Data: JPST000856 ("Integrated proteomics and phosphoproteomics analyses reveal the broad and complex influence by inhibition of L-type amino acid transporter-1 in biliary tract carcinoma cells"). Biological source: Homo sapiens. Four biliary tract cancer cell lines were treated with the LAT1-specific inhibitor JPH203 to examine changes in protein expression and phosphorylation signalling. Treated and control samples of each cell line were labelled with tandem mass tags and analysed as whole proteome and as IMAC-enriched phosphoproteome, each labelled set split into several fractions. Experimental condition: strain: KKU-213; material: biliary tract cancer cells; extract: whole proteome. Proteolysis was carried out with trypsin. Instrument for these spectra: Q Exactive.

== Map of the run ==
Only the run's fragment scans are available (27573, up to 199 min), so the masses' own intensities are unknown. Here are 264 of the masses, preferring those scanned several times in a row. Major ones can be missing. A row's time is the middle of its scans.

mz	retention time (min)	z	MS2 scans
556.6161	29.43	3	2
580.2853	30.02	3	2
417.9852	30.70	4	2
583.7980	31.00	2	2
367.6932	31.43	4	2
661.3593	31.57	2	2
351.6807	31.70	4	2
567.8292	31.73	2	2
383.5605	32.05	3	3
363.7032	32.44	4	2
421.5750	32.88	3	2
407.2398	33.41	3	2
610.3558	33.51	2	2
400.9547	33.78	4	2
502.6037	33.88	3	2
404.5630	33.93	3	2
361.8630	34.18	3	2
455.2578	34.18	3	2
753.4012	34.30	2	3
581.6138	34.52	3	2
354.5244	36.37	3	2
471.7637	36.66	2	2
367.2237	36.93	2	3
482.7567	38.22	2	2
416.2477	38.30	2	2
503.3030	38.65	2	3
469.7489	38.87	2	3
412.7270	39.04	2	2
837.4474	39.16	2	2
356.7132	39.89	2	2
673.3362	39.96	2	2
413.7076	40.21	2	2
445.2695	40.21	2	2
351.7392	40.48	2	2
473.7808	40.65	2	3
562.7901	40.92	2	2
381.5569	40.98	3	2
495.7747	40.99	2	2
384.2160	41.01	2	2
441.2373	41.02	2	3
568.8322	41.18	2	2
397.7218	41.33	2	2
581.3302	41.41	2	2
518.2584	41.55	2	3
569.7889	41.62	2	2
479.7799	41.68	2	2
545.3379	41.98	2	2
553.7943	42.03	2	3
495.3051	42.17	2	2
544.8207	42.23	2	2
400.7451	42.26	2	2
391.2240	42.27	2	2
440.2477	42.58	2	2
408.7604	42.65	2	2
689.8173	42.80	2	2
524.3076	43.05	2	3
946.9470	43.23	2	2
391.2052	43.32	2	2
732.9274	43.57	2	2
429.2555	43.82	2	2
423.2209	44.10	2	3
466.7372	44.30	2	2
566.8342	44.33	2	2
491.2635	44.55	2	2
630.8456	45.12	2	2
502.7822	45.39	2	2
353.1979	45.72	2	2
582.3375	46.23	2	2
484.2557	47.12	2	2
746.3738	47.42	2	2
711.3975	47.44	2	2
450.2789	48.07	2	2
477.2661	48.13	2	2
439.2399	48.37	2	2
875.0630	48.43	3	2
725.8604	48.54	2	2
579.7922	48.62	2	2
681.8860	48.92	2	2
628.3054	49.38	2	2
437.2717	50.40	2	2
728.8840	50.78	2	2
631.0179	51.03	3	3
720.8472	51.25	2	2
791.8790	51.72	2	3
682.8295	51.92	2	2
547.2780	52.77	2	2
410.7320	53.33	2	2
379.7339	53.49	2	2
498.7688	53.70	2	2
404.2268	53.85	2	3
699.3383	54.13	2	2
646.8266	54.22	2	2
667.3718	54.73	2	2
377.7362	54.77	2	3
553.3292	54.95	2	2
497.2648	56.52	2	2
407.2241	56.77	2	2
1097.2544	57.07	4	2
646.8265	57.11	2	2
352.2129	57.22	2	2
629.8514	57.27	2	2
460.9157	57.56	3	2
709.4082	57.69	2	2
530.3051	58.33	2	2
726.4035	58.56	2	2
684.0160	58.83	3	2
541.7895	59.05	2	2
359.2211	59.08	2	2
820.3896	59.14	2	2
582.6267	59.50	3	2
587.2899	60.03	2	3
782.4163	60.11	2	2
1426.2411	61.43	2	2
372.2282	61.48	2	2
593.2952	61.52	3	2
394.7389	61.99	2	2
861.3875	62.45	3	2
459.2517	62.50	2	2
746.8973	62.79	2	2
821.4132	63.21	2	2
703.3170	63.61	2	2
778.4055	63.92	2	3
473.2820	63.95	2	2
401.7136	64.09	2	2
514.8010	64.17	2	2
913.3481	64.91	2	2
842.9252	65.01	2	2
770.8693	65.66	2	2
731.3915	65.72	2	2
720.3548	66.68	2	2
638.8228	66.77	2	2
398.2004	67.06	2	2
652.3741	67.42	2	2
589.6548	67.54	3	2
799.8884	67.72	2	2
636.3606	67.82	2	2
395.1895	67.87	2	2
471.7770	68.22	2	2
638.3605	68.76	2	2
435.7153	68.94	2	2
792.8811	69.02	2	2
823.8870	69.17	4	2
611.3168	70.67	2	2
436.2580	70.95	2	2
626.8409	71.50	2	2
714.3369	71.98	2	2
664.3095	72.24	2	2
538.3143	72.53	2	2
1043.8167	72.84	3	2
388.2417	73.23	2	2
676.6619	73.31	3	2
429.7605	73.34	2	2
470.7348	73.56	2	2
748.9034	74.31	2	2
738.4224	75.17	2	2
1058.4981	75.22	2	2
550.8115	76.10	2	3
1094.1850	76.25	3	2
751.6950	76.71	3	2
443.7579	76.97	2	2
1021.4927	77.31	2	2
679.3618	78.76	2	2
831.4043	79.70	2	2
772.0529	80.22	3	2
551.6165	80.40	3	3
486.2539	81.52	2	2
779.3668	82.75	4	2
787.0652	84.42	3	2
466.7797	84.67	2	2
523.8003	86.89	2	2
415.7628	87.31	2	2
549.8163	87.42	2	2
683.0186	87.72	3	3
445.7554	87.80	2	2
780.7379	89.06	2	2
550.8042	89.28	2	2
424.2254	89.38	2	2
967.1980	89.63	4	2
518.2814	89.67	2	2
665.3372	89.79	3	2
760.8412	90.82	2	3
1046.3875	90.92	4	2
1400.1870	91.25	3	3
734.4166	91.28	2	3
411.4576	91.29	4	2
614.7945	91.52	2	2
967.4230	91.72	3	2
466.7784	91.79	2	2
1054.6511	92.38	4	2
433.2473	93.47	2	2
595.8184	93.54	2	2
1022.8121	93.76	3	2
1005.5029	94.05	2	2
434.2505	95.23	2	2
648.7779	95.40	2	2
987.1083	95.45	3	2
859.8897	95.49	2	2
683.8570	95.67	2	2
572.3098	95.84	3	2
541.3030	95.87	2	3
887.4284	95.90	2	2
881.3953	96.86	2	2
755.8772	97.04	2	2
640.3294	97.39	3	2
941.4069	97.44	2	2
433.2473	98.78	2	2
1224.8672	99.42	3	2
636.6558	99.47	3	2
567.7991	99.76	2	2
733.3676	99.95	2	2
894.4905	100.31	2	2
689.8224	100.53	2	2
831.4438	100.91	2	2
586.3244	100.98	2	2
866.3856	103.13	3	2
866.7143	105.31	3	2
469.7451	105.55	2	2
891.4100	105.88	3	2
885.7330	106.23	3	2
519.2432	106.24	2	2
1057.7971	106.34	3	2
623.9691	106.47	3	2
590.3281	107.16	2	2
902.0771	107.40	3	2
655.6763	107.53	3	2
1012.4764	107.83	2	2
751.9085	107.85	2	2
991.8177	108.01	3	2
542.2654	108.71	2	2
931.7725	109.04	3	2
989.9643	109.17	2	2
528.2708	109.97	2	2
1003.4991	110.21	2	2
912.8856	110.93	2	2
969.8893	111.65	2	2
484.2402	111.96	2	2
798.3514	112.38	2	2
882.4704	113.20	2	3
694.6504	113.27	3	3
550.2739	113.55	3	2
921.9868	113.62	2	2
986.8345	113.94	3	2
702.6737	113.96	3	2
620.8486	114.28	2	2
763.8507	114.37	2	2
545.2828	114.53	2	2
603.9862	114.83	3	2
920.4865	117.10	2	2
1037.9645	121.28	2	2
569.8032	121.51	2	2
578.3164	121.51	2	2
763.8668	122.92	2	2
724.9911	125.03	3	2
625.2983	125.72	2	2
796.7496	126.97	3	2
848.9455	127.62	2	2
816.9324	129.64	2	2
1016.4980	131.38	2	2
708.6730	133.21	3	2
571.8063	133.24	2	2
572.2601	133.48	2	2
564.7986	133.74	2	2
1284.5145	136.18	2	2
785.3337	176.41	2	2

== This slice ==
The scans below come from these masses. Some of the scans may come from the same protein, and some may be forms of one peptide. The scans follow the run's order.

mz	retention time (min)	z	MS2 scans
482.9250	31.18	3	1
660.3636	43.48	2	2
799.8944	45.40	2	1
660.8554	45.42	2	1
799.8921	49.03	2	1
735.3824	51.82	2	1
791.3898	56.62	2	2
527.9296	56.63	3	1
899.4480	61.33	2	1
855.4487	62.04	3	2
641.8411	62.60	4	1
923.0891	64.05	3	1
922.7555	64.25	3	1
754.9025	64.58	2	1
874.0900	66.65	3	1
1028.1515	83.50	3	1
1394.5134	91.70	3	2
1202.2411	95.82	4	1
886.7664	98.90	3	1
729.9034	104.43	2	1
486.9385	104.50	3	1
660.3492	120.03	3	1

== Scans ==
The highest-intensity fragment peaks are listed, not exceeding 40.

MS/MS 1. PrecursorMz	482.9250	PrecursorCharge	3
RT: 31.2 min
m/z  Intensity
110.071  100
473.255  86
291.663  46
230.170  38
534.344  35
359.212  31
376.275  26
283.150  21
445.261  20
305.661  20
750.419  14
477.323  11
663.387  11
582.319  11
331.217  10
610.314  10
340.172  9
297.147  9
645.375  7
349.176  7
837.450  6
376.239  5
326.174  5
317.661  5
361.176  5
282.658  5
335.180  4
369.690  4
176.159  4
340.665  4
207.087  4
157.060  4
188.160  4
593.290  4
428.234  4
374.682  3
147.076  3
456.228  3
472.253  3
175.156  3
Assignments:
110.071 H immonium
473.255 b(2)
230.170 whole tag
534.344 y(3)
359.212 b(1)
376.275 y(1)
445.261 a(2)
305.661 b(3)++
750.419 y(5)
477.323 y(2)
663.387 y(4)
582.319 a(3)
331.217 a(1)
610.314 b(3)
340.172 b(4)-H2O++
297.147 b(3)-NH3++
645.375 y(4)-H2O
349.176 b(4)++
837.450 y(6)
340.665 b(4)-NH3++
593.290 b(3)-NH3
456.228 b(2)-NH3
Proposed peptides:
  (tmt)-ENHSSEGTK(tmt) | confident, 99%

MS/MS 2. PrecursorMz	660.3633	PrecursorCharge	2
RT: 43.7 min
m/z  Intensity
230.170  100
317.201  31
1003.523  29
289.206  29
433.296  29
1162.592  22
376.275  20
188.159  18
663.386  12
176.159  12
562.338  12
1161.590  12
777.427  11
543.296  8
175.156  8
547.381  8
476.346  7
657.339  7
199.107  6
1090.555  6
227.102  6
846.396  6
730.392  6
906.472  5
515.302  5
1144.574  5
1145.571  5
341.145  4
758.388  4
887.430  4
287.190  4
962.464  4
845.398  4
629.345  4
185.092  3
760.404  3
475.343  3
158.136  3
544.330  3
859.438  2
Assignments:
230.170 whole tag
317.201 b(1)
1003.523 y(7)
289.206 a(1)
433.296 y(2)
376.275 y(1)
663.386 y(4)
562.338 y(3)
777.427 y(5)
543.296 b(3)
657.339 b(4)
199.107 PE-CO internal
227.102 PE internal
730.392 a(5)
906.472 y(6)
515.302 a(3)
341.145 PEN internal
758.388 b(5)
887.430 b(6)
629.345 a(4)
760.404 y(5)-NH3
544.330 y(3)-H2O
859.438 a(6)
Proposed peptides:
  (tmt)-SPENTEGK(tmt) | confident, 99%

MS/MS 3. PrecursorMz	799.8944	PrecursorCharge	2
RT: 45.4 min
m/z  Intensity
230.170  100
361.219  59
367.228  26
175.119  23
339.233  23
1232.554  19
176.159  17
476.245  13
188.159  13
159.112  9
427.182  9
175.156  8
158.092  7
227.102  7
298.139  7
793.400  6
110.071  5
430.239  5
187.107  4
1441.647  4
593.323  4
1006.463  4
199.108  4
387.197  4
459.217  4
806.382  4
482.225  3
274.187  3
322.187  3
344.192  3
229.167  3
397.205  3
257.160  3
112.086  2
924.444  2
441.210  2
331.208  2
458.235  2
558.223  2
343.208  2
Assignments:
230.170 whole tag
361.219 y(3)
367.228 b(1)
175.119 y(1)
339.233 a(1)
1232.554 y(11)
476.245 y(4)
159.112 SV-CO internal
427.182 PEAE internal
158.092 y(1)-NH3
227.102 PE internal
298.139 PEA internal
793.400 b(5)
110.071 H immonium
187.107 SV internal
593.323 b(3)
1006.463 y(9)
199.108 PE-CO internal
459.217 y(4)-NH3
806.382 y(7)
274.187 y(2)
344.192 y(3)-NH3
257.160 y(2)-NH3
112.086 R-NH3 immonium
924.444 b(6)
458.235 y(4)-H2O
558.223 PEAEM internal
343.208 y(3)-H2O
Proposed peptides:
  (tmt)-HPEAEMAQN(deam)SVR | confident, 99%

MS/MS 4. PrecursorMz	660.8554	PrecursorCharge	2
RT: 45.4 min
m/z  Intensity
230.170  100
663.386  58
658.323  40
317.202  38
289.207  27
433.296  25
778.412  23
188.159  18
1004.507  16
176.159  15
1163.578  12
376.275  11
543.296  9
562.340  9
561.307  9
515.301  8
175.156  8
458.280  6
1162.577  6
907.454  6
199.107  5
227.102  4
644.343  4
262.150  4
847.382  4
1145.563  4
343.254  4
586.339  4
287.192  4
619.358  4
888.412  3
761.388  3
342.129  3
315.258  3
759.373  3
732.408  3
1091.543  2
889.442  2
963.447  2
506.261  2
Relative to scan 2, this peptide measures about 0.98 Da heavier. Recurring here: that scan's b(1), b(3), y(1), y(2), y(3) and y(4). Shifted by that mass: scan 2's b(4) to 658.323, b(5) to 759.373, b(6) to 888.412, y(5) to 778.412, y(6) to 907.454.
Assignments:
230.170 whole tag
663.386 y(4)
658.323 b(4)
317.202 b(1)
289.207 a(1)
433.296 y(2)
778.412 y(5)
1004.507 y(7)
376.275 y(1)
543.296 b(3)
562.340 y(3)
515.301 a(3)
907.454 y(6)
199.107 PE-CO internal
227.102 PE internal
888.412 b(6)
761.388 y(5)-NH3
342.129 PEN(deam) internal
759.373 b(5)
889.442 y(6)-H2O
Proposed peptides:
  (tmt)-SPEN(deam)TEGK(tmt) | confident, 99%

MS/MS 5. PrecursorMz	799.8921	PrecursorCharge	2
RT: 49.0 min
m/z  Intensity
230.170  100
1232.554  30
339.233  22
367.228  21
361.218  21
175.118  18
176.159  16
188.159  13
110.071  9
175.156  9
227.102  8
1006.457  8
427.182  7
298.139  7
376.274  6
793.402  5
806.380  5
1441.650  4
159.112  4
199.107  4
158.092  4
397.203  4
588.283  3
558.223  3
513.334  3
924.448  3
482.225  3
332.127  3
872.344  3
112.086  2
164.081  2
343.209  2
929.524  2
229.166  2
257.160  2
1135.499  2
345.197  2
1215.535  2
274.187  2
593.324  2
The same precursor as scan 3, but 4 min later. The peaks in common include scan 3's b(5), b(6), y(1), y(2), y(3), y(7), y(9) and y(11).
Assignments:
230.170 whole tag
1232.554 y(11)
339.233 a(1)
367.228 b(1)
361.218 y(3)
175.118 y(1)
110.071 H immonium
227.102 PE internal
1006.457 y(9)
427.182 PEAE internal
298.139 PEA internal
793.402 b(5)
806.380 y(7)
199.107 PE-CO internal
158.092 y(1)-NH3
558.223 PEAEM internal
924.448 b(6)
332.127 AEM internal
112.086 R-NH3 immonium
343.209 y(3)-H2O
257.160 y(2)-NH3
1135.499 y(10)
1215.535 y(11)-NH3
274.187 y(2)
593.324 b(3)
Proposed peptides:
  (tmt)-HPEAEMAQN(deam)SVR | confident, 98%

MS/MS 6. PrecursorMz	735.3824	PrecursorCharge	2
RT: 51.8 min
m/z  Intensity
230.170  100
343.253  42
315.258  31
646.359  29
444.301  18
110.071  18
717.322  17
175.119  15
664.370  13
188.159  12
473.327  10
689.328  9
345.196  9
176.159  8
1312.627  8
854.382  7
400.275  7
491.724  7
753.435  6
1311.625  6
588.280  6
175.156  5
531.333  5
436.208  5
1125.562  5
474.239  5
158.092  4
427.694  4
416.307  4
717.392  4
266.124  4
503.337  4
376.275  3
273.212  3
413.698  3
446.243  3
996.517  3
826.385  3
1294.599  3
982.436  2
Assignments:
230.170 whole tag
110.071 H immonium
717.322 b(4)
175.119 y(1)
689.328 a(4)
345.196 b(1)
854.382 b(5)
491.724 b(6)++
753.435 y(6)
588.280 b(3)
1125.562 y(9)
474.239 b(2)
158.092 y(1)-NH3
427.694 b(5)++
446.243 a(2)
996.517 y(8)
826.385 a(5)
982.436 b(6)
Proposed peptides:
  (tmt)-DENEHQLSLR | confident, 99%

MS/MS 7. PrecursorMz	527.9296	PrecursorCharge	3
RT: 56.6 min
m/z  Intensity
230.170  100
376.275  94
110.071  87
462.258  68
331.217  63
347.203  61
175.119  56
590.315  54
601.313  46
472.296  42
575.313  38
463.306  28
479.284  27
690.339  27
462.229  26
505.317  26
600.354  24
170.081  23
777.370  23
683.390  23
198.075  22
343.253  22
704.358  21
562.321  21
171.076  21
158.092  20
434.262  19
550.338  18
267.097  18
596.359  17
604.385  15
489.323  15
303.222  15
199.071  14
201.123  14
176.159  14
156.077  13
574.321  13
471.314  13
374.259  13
Assignments:
230.170 whole tag
462.258 b(2)
331.217 b(1)
347.203 y(3)
175.119 y(1)
590.315 b(3)
575.313 y(5)
690.339 y(6)
462.229 y(4)
777.370 y(7)
704.358 b(4)
562.321 a(3)
158.092 y(1)-NH3
434.262 a(2)
303.222 a(1)
Proposed peptides:
  (tmt)-TMQNTSDLDTAR | confident, 99%

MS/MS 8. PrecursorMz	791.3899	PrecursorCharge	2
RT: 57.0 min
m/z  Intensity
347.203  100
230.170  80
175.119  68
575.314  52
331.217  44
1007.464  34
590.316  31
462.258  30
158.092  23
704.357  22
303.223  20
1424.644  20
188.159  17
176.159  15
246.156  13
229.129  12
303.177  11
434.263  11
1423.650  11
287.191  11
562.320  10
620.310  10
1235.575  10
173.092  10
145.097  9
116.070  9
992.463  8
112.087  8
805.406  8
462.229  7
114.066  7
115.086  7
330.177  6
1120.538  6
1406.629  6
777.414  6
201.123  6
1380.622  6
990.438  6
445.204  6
Same neutral mass as scan 7, in a different charge state and at about the same time. The peaks in common include that scan's b(1), b(2), b(3), b(4), y(1), y(3), y(4) and y(5).
Assignments:
347.203 y(3)
230.170 whole tag
175.119 y(1)
575.314 y(5)
331.217 b(1)
1007.464 b(7)
590.316 b(3)
462.258 b(2)
158.092 y(1)-NH3
704.357 b(4)
303.223 a(1)
246.156 y(2)
229.129 y(2)-NH3
434.263 a(2)
562.320 a(3)
1235.575 b(9)
173.092 TA internal
145.097 TA-CO internal
992.463 y(9)
112.087 R-NH3 immonium
805.406 b(5)
462.229 y(4)
330.177 y(3)-NH3
777.414 a(5)
990.438 b(7)-NH3
445.204 y(4)-NH3
Proposed peptides:
  (tmt)-TMQNTSDLDTAR | confident, 99%

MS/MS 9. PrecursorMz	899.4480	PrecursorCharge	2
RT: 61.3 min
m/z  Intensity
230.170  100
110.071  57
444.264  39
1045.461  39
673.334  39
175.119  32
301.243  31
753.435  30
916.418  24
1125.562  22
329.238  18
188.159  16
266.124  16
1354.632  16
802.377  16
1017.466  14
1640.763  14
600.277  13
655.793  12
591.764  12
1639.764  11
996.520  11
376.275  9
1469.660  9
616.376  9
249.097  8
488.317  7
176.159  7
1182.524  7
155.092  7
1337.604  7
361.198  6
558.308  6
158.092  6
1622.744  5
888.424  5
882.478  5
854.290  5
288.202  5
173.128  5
Against scan 6, the neutral mass is about 328.13 Da heavier. The peaks in common include that scan's y(1), y(6), y(8) and y(9). Moved by the same mass: that scan's b(1) to 673.334 (b(4) here), b(2) to 802.377 (b(5) here), b(3) to 916.418 (b(6) here), b(4) to 1045.461 (b(7) here), b(5) to 1182.524 (b(8) here).
Assignments:
230.170 whole tag
110.071 H immonium
444.264 b(2)
1045.461 b(7)
673.334 b(4)
175.119 y(1)
301.243 a(1)
753.435 y(6)
916.418 b(6)
1125.562 y(9)
329.238 b(1)
266.124 HQ internal
1354.632 y(11)
802.377 b(5)
1017.466 a(7)
655.793 b(9)++
591.764 b(8)++
996.520 y(8)
1469.660 y(12)
616.376 y(5)
488.317 y(4)
1182.524 b(8)
1337.604 y(11)-NH3
558.308 b(3)
158.092 y(1)-NH3
888.424 a(6)
882.478 y(7)
288.202 y(2)
Proposed peptides:
  (tmt)-VDNDENEHQLSLR | confident, 99%

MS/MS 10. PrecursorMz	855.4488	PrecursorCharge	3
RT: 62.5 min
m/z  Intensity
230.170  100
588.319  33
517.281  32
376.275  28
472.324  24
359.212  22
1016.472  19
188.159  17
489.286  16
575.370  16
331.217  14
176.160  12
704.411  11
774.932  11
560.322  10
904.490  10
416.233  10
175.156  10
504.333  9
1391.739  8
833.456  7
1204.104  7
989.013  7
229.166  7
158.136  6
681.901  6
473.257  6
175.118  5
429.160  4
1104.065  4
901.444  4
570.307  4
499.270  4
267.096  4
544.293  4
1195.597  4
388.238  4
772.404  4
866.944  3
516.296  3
Assignments:
230.170 whole tag
588.319 b(4)
517.281 b(3)
376.275 y(1)
359.212 b(1)
1016.472 b(8)
489.286 a(3)
575.370 y(3)
331.217 a(1)
704.411 y(4)
774.932 y(10)++
560.322 a(4)
904.490 y(6)
416.233 b(2)
504.333 y(2)
833.456 y(5)
989.013 y(14)++
681.901 y(8)++
429.160 PSEN(deam) internal
901.444 b(7)
570.307 b(4)-H2O
499.270 b(3)-H2O
388.238 a(2)
772.404 b(6)
Proposed peptides:
  (tmt)-EGTAPSEN(deam)GETK(tmt)AEEAQK(tmt) | confident, 99%

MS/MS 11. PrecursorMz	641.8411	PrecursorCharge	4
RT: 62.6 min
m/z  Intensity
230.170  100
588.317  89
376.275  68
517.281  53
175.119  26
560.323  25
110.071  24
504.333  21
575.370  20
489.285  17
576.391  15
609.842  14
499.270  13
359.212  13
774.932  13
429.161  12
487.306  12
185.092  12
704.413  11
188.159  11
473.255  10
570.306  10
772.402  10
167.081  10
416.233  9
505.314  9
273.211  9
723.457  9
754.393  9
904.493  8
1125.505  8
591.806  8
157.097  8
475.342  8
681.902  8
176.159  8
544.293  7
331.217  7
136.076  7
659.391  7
Assignments:
230.170 whole tag
588.317 b(4)
376.275 y(1)
517.281 b(3)
560.323 a(4)
504.333 y(2)
575.370 y(3)
489.285 a(3)
499.270 b(3)-H2O
359.212 b(1)
774.932 y(10)++
487.306 y(2)-NH3
185.092 PS internal
704.413 y(4)
570.306 b(4)-H2O
772.402 b(6)
167.081 PS-H2O internal
416.233 b(2)
754.393 b(6)-H2O
904.493 y(6)
157.097 PS-CO internal
681.902 y(8)++
331.217 a(1)
659.391 ETK(tmt)A internal
Proposed peptides:
  (tmt)-EGTAPSENGETK(tmt)AEEAQK(tmt) as its M+1 isotope | leaning, 75%
  (tmt)-EGTAPSEN(deam)GETK(tmt)AEEAQK(tmt) | doubtful, 25%

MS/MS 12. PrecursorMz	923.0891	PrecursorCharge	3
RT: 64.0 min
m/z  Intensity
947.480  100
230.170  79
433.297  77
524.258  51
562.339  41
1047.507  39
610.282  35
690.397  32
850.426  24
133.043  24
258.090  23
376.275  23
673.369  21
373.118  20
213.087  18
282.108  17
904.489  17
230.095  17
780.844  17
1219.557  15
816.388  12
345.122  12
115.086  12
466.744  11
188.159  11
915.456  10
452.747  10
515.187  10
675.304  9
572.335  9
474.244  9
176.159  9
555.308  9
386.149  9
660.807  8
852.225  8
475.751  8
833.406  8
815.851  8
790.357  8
Assignments:
947.480 y(6)
230.170 whole tag
433.297 y(2)
524.258 b(7)++
562.339 y(3)
1047.507 b(7)
610.282 b(9)++
690.397 y(4)
850.426 y(5)
133.043 C(cam) immonium
258.090 PC(cam) internal
376.275 y(1)
673.369 y(4)-NH3
373.118 PDC(cam) internal
213.087 PD internal
230.095 PC(cam)-CO internal
780.844 b(12)++
1219.557 b(9)
816.388 b(5)-NH3
466.744 b(6)++
915.456 b(6)-NH3
572.335 b(3)
474.244 y(6)++
555.308 b(3)-NH3
386.149 PC(cam)Q internal
833.406 b(5)
Proposed peptides:
  (tmt)-ARDC(cam)TVN(deam)GDEPDC(cam)VPC(cam)QEGK(tmt) as its M+1 isotope | fairly confident, 90%

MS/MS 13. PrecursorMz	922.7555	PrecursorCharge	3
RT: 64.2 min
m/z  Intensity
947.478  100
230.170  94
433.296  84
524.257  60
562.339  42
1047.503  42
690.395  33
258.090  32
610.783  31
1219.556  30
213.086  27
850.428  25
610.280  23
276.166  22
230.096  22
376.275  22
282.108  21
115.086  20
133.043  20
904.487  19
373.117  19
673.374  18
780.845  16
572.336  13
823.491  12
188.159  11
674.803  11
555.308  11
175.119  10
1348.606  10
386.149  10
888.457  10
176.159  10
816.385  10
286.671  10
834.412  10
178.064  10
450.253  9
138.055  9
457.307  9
Assignments:
947.478 y(6)
230.170 whole tag
433.296 y(2)
524.257 b(7)++
562.339 y(3)
1047.503 b(7)
690.395 y(4)
258.090 PC(cam) internal
610.783 b(9)++ isotope
1219.556 b(9)
213.086 PD internal
850.428 y(5)
610.280 b(9)++
230.096 PC(cam)-CO internal
376.275 y(1)
133.043 C(cam) immonium
373.117 PDC(cam) internal
673.374 y(4)-NH3
780.845 b(12)++
572.336 b(3)
674.803 b(10)++
555.308 b(3)-NH3
1348.606 b(10)
386.149 PC(cam)Q internal
816.385 b(5)-NH3
286.671 b(3)++
457.307 b(2)
Proposed peptides:
  (tmt)-ARDC(cam)TVN(deam)GDEPDC(cam)VPC(cam)QEGK(tmt) | confident, 98%

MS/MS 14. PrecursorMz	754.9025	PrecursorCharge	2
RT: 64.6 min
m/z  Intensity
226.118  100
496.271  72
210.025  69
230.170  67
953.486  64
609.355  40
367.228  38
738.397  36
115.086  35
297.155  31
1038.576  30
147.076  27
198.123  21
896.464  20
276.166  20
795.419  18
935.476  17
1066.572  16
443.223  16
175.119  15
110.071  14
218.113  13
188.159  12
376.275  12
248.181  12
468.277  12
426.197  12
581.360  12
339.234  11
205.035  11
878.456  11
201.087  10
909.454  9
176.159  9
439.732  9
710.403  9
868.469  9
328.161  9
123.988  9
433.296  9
Assignments:
226.118 PQ internal
496.271 b(2)
230.170 whole tag
953.486 b(7)
609.355 b(3)
367.228 b(1)
738.397 b(4)
297.155 PQA internal
1038.576 a(8)
147.076 y(1)
198.123 PQ-CO internal
896.464 b(6)
795.419 b(5)
935.476 b(7)-H2O
1066.572 b(8)
443.223 y(4)
110.071 H immonium
218.113 y(2)
468.277 a(2)
426.197 y(4)-NH3
581.360 a(3)
339.234 a(1)
878.456 b(6)-H2O
201.087 y(2)-NH3
439.732 b(6)-H2O++
710.403 a(4)
868.469 a(6)
328.161 y(3)-H2O
Proposed peptides:
  (tmt)-HEIEGTGLPQAQ | confident, 99%

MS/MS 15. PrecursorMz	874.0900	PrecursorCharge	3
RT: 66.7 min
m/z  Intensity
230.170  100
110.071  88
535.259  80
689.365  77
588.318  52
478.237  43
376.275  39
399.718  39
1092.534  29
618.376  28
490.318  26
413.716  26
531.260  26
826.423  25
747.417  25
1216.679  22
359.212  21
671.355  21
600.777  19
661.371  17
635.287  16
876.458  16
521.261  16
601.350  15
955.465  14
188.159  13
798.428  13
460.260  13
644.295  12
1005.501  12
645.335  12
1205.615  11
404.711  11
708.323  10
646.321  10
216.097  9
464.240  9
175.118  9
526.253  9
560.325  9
Assignments:
230.170 whole tag
110.071 H immonium
535.259 b(7)++
689.365 b(4)
588.318 b(3)
478.237 b(6)++
376.275 y(1)
1092.534 y(7)
618.376 y(3)
490.318 y(2)
413.716 b(5)++
826.423 b(5)
747.417 y(4)
359.212 b(1)
671.355 b(4)-H2O
600.777 b(8)++
661.371 a(4)
635.287 b(9)-H2O++
876.458 y(5)
601.350 y(3)-NH3
955.465 b(6)
798.428 a(5)
460.260 b(2)
644.295 b(9)++
1005.501 y(6)
1205.615 y(8)
404.711 b(5)-H2O++
708.323 b(10)++
216.097 SQ internal
526.253 b(7)-H2O++
560.325 a(3)
Proposed peptides:
  (tmt)-ETQTHENMSQLSEEEQNK(tmt) | confident, 99%

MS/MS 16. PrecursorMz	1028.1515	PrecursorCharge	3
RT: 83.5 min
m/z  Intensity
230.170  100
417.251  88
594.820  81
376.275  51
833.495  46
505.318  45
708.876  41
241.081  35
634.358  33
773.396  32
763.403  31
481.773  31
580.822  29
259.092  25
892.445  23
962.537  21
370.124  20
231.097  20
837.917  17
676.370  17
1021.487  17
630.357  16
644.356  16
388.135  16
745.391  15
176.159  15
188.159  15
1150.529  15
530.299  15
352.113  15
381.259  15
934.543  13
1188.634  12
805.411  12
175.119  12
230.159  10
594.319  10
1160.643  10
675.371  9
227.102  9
Assignments:
230.170 whole tag
417.251 b(3)++
594.820 b(6)++
376.275 y(1)
833.495 b(3)
505.318 y(2)
708.876 b(8)++
241.081 EE-H2O internal
634.358 y(3)
773.396 b(9)++
763.403 y(4)
481.773 b(4)++
259.092 EE internal
892.445 y(5)
962.537 b(4)
370.124 EEE-H2O internal
231.097 EE-CO internal
837.917 b(10)++
1021.487 y(6)
644.356 b(7)++
388.135 EEE internal
745.391 y(4)-H2O
1150.529 y(7)
530.299 b(5)++
934.543 a(4)
1188.634 b(6)
1160.643 a(6)
227.102 EP internal
Proposed peptides:
  (tmt)-MK(tmt)DEPEVEEEEEEEEEEEK(tmt) | confident, 99%

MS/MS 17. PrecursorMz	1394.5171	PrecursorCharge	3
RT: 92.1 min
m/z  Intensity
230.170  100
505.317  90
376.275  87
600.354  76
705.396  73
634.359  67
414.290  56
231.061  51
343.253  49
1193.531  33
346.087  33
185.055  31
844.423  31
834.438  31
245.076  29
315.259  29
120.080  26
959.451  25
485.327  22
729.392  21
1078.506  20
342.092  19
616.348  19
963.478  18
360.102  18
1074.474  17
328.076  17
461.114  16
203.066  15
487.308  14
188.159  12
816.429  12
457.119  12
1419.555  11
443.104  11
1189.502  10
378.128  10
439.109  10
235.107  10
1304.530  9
Assignments:
230.170 whole tag
505.317 y(2)
376.275 y(1)
600.354 b(4)
705.396 y(4)
634.359 y(3)
414.290 b(2)
231.061 DD internal
343.253 b(1)
1193.531 y(8)
346.087 DDD internal
844.423 b(6)
834.438 y(5)
245.076 DE internal
315.259 a(1)
120.080 F immonium
959.451 b(7)
485.327 b(3)
729.392 b(5)
1078.506 y(7)
342.092 DED-H2O internal
616.348 y(3)-H2O
963.478 y(6)
360.102 DED internal
1074.474 b(8)
461.114 DDDD internal
203.066 DD-CO internal
487.308 y(2)-H2O
816.429 y(5)-H2O
1419.555 b(11)
1189.502 b(9)
378.128 DDF internal
1304.530 b(10)
Proposed peptides:
  (tmt)-LAADEDDDDDDEEDDDEDDDDDDFDDEEAEEK(tmt) | confident, 99%

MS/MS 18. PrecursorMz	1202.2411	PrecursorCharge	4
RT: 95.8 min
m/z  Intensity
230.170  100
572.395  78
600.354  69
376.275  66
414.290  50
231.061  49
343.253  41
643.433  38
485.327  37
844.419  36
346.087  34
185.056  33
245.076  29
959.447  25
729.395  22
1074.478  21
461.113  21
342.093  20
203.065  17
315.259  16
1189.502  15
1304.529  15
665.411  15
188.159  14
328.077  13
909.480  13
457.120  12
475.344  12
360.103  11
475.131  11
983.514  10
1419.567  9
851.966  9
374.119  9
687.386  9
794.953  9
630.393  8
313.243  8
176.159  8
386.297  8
Relative to scan 17, the neutral mass is about 624.41 Da heavier. Recurring here: that scan's b(5), b(6), b(7), b(8), b(9), b(10), b(11) and y(1).
Assignments:
230.170 whole tag
572.395 y(3)
600.354 b(4)
376.275 y(1)
414.290 b(2)
231.061 DD internal
343.253 b(1)
643.433 y(4)
485.327 b(3)
844.419 b(6)
346.087 DDD internal
245.076 DE internal
959.447 b(7)
729.395 b(5)
1074.478 b(8)
461.113 DDDD internal
342.093 DED-H2O internal
203.065 DD-CO internal
315.259 a(1)
1189.502 b(9)
1304.529 b(10)
665.411 y(8)++
909.480 y(12)++
475.344 y(2)
360.103 DED internal
475.131 DEDD internal
1419.567 b(11)
851.966 y(11)++
374.119 DEE internal
687.386 AEEK(tmt) internal
386.297 a(2)
Proposed peptides:
  (tmt)-LAADEDDDDDDEEDDDEDDDDDDFDDEEAEEK(tmt)APVK(tmt) | confident, 99%

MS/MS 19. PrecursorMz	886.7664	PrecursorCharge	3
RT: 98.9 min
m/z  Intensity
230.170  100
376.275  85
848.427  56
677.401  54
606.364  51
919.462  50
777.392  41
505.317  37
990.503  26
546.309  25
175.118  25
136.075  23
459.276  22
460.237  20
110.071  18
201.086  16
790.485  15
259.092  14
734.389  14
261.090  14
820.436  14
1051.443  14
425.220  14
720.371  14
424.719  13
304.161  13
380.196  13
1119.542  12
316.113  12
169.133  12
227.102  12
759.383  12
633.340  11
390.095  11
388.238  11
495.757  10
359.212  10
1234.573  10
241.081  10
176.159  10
Assignments:
230.170 whole tag
376.275 y(1)
848.427 b(8)
677.401 y(4)
606.364 y(3)
919.462 b(9)
777.392 b(7)
505.317 y(2)
990.503 b(10)
546.309 b(4)
459.276 b(3)
201.086 AE internal
790.485 y(5)
259.092 EE internal
261.090 ME internal
820.436 a(8)
720.371 b(6)
1119.542 b(11)
316.113 AED internal
759.383 b(7)-H2O
633.340 b(5)
388.238 b(2)
1234.573 b(12)
241.081 EE-H2O internal
Proposed peptides:
  (tmt)-ASASSSGAAAEDSSAMEELATEK(tmt) | confident, 99%

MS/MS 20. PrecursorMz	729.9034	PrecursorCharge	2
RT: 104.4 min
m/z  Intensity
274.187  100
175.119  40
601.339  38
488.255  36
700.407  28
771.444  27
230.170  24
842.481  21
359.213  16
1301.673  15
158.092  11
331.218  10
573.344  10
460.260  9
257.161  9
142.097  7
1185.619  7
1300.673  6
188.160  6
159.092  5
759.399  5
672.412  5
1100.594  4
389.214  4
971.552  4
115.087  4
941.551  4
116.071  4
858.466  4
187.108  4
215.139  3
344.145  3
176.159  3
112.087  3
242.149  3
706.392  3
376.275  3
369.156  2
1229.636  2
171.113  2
Assignments:
274.187 y(2)
175.119 y(1)
601.339 b(3)
488.255 b(2)
700.407 b(4)
771.444 b(5)
230.170 whole tag
842.481 b(6)
359.213 b(1)
158.092 y(1)-NH3
331.218 a(1)
573.344 a(3)
460.260 a(2)
257.161 y(2)-NH3
1185.619 b(9)
759.399 y(7)
672.412 a(4)
1100.594 y(10)
389.214 y(3)
971.552 y(9)
941.551 b(7)
858.466 y(8)
344.145 VED internal
112.087 R-NH3 immonium
242.149 VAA internal
171.113 VA internal
Proposed peptides:
  (tmt)-EELVAAVEDVR | confident, 99%

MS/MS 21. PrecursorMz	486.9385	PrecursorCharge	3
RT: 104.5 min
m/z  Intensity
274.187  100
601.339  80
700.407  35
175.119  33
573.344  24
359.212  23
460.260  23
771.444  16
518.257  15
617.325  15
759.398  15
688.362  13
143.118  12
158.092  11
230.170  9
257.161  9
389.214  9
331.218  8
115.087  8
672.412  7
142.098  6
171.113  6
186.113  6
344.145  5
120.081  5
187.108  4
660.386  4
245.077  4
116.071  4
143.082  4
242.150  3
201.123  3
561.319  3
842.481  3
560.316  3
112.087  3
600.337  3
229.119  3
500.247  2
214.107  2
The same neutral mass as scan 20, at another charge and at about the same time. Recurring here: scan 20's b(3), b(4), b(5), b(6), y(1), y(2), y(3) and y(7).
Assignments:
274.187 y(2)
601.339 b(3)
700.407 b(4)
175.119 y(1)
573.344 a(3)
359.212 b(1)
460.260 a(2)
771.444 b(5)
518.257 y(4)
617.325 y(5)
759.398 y(7)
688.362 y(6)
143.118 VA-CO internal
158.092 y(1)-NH3
230.170 whole tag
257.161 y(2)-NH3
389.214 y(3)
331.218 a(1)
115.087 AA-CO internal
672.412 a(4)
171.113 VA internal
344.145 VED internal
245.077 ED internal
143.082 AA internal
242.150 VAA internal
201.123 VE-CO internal
842.481 b(6)
112.087 R-NH3 immonium
229.119 VE internal
500.247 y(4)-H2O
Proposed peptides:
  (tmt)-EELVAAVEDVR | confident, 99%

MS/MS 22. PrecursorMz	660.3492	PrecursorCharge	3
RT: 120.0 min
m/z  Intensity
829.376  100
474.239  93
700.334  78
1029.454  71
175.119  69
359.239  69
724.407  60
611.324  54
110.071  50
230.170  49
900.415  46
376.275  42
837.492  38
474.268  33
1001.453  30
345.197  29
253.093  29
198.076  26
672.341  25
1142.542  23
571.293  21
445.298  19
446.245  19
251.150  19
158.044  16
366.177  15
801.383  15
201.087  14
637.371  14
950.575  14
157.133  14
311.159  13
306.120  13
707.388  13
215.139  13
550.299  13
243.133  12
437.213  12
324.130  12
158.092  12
Assignments:
829.376 b(5)
474.239 b(2)
700.334 b(4)
1029.454 b(7)
175.119 y(1)
359.239 y(3)
724.407 y(6)
611.324 y(5)
110.071 H immonium
230.170 whole tag
900.415 b(6)
837.492 y(7)
474.268 y(4)
345.197 b(1)
253.093 HD internal
672.341 a(4)
1142.542 b(8)
571.293 b(3)
446.245 a(2)
251.150 LH internal
366.177 LHD internal
801.383 a(5)
201.087 EA internal
950.575 y(8)
707.388 y(6)-NH3
215.139 EL-CO internal
243.133 EL internal
437.213 LHDA internal
324.130 HDA internal
158.092 y(1)-NH3
Proposed peptides:
  (tmt)-DEPEEAELILHDALR | confident, 99%

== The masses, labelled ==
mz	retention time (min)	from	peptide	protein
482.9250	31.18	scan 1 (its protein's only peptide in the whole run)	(tmt)-ENHSSEGTK(tmt)	RBM15B (rests on one peptide)
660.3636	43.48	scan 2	(tmt)-SPENTEGK(tmt)	HMGN3
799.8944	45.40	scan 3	(tmt)-HPEAEMAQN(deam)SVR	JUP
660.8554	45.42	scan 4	(tmt)-SPEN(deam)TEGK(tmt)	HMGN3
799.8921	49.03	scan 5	(tmt)-HPEAEMAQN(deam)SVR	JUP
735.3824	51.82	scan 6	(tmt)-DENEHQLSLR	NPM1
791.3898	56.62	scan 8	(tmt)-TMQNTSDLDTAR	JUP
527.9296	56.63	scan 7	(tmt)-TMQNTSDLDTAR	JUP
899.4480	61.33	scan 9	(tmt)-VDNDENEHQLSLR	NPM1
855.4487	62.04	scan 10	(tmt)-EGTAPSEN(deam)GETK(tmt)AEEAQK(tmt)	HMGN3
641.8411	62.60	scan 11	(tmt)-EGTAPSENGETK(tmt)AEEAQK(tmt) as its M+1 isotope (uncertain)	HMGN3
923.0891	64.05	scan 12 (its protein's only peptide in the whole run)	(tmt)-ARDC(cam)TVN(deam)GDEPDC(cam)VPC(cam)QEGK(tmt) as its M+1 isotope	FAS (rests on one peptide)
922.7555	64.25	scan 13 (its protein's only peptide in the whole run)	(tmt)-ARDC(cam)TVN(deam)GDEPDC(cam)VPC(cam)QEGK(tmt)	FAS (rests on one peptide)
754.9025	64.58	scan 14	(tmt)-HEIEGTGLPQAQ	NIBAN2
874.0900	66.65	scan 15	(tmt)-ETQTHENMSQLSEEEQNK(tmt)	SLC4A1AP
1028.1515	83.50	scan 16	(tmt)-MK(tmt)DEPEVEEEEEEEEEEEK(tmt)	SLC4A1AP
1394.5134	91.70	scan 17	(tmt)-LAADEDDDDDDEEDDDEDDDDDDFDDEEAEEK(tmt)	NPM1
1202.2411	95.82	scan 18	(tmt)-LAADEDDDDDDEEDDDEDDDDDDFDDEEAEEK(tmt)APVK(tmt)	NPM1
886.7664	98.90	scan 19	(tmt)-ASASSSGAAAEDSSAMEELATEK(tmt)	SLC9A7
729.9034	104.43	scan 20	(tmt)-EELVAAVEDVR	CTNNA1 (or a close relative)
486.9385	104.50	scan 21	(tmt)-EELVAAVEDVR	CTNNA1 (or a close relative)
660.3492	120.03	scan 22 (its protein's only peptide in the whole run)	(tmt)-DEPEEAELILHDALR	TTC19 (rests on one peptide)

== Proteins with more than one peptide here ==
- Scans 2, 4, 10 and 11: 2 peptides of High mobility group nucleosome-binding domain-containing protein 3 (HMGN3, Q15651). These scans cover residues 6-13 and 73-90 of its 99 residues.
- Scans 3, 5, 7 and 8: 2 peptides of Junction plakoglobin (JUP, P14923). These scans cover residues 192-203 and 466-477 of its 745 residues.
- Scans 6, 9, 17 and 18: 4 peptides of Nucleophosmin (NPM1, P06748). These scans cover residues 33-45 and 158-193 of its 294 residues.
- Scans 15 and 16: 2 peptides of Kanadaptin (SLC4A1AP, Q9BWU0). These scans cover residues 587-605 and 647-664 of its 742 residues.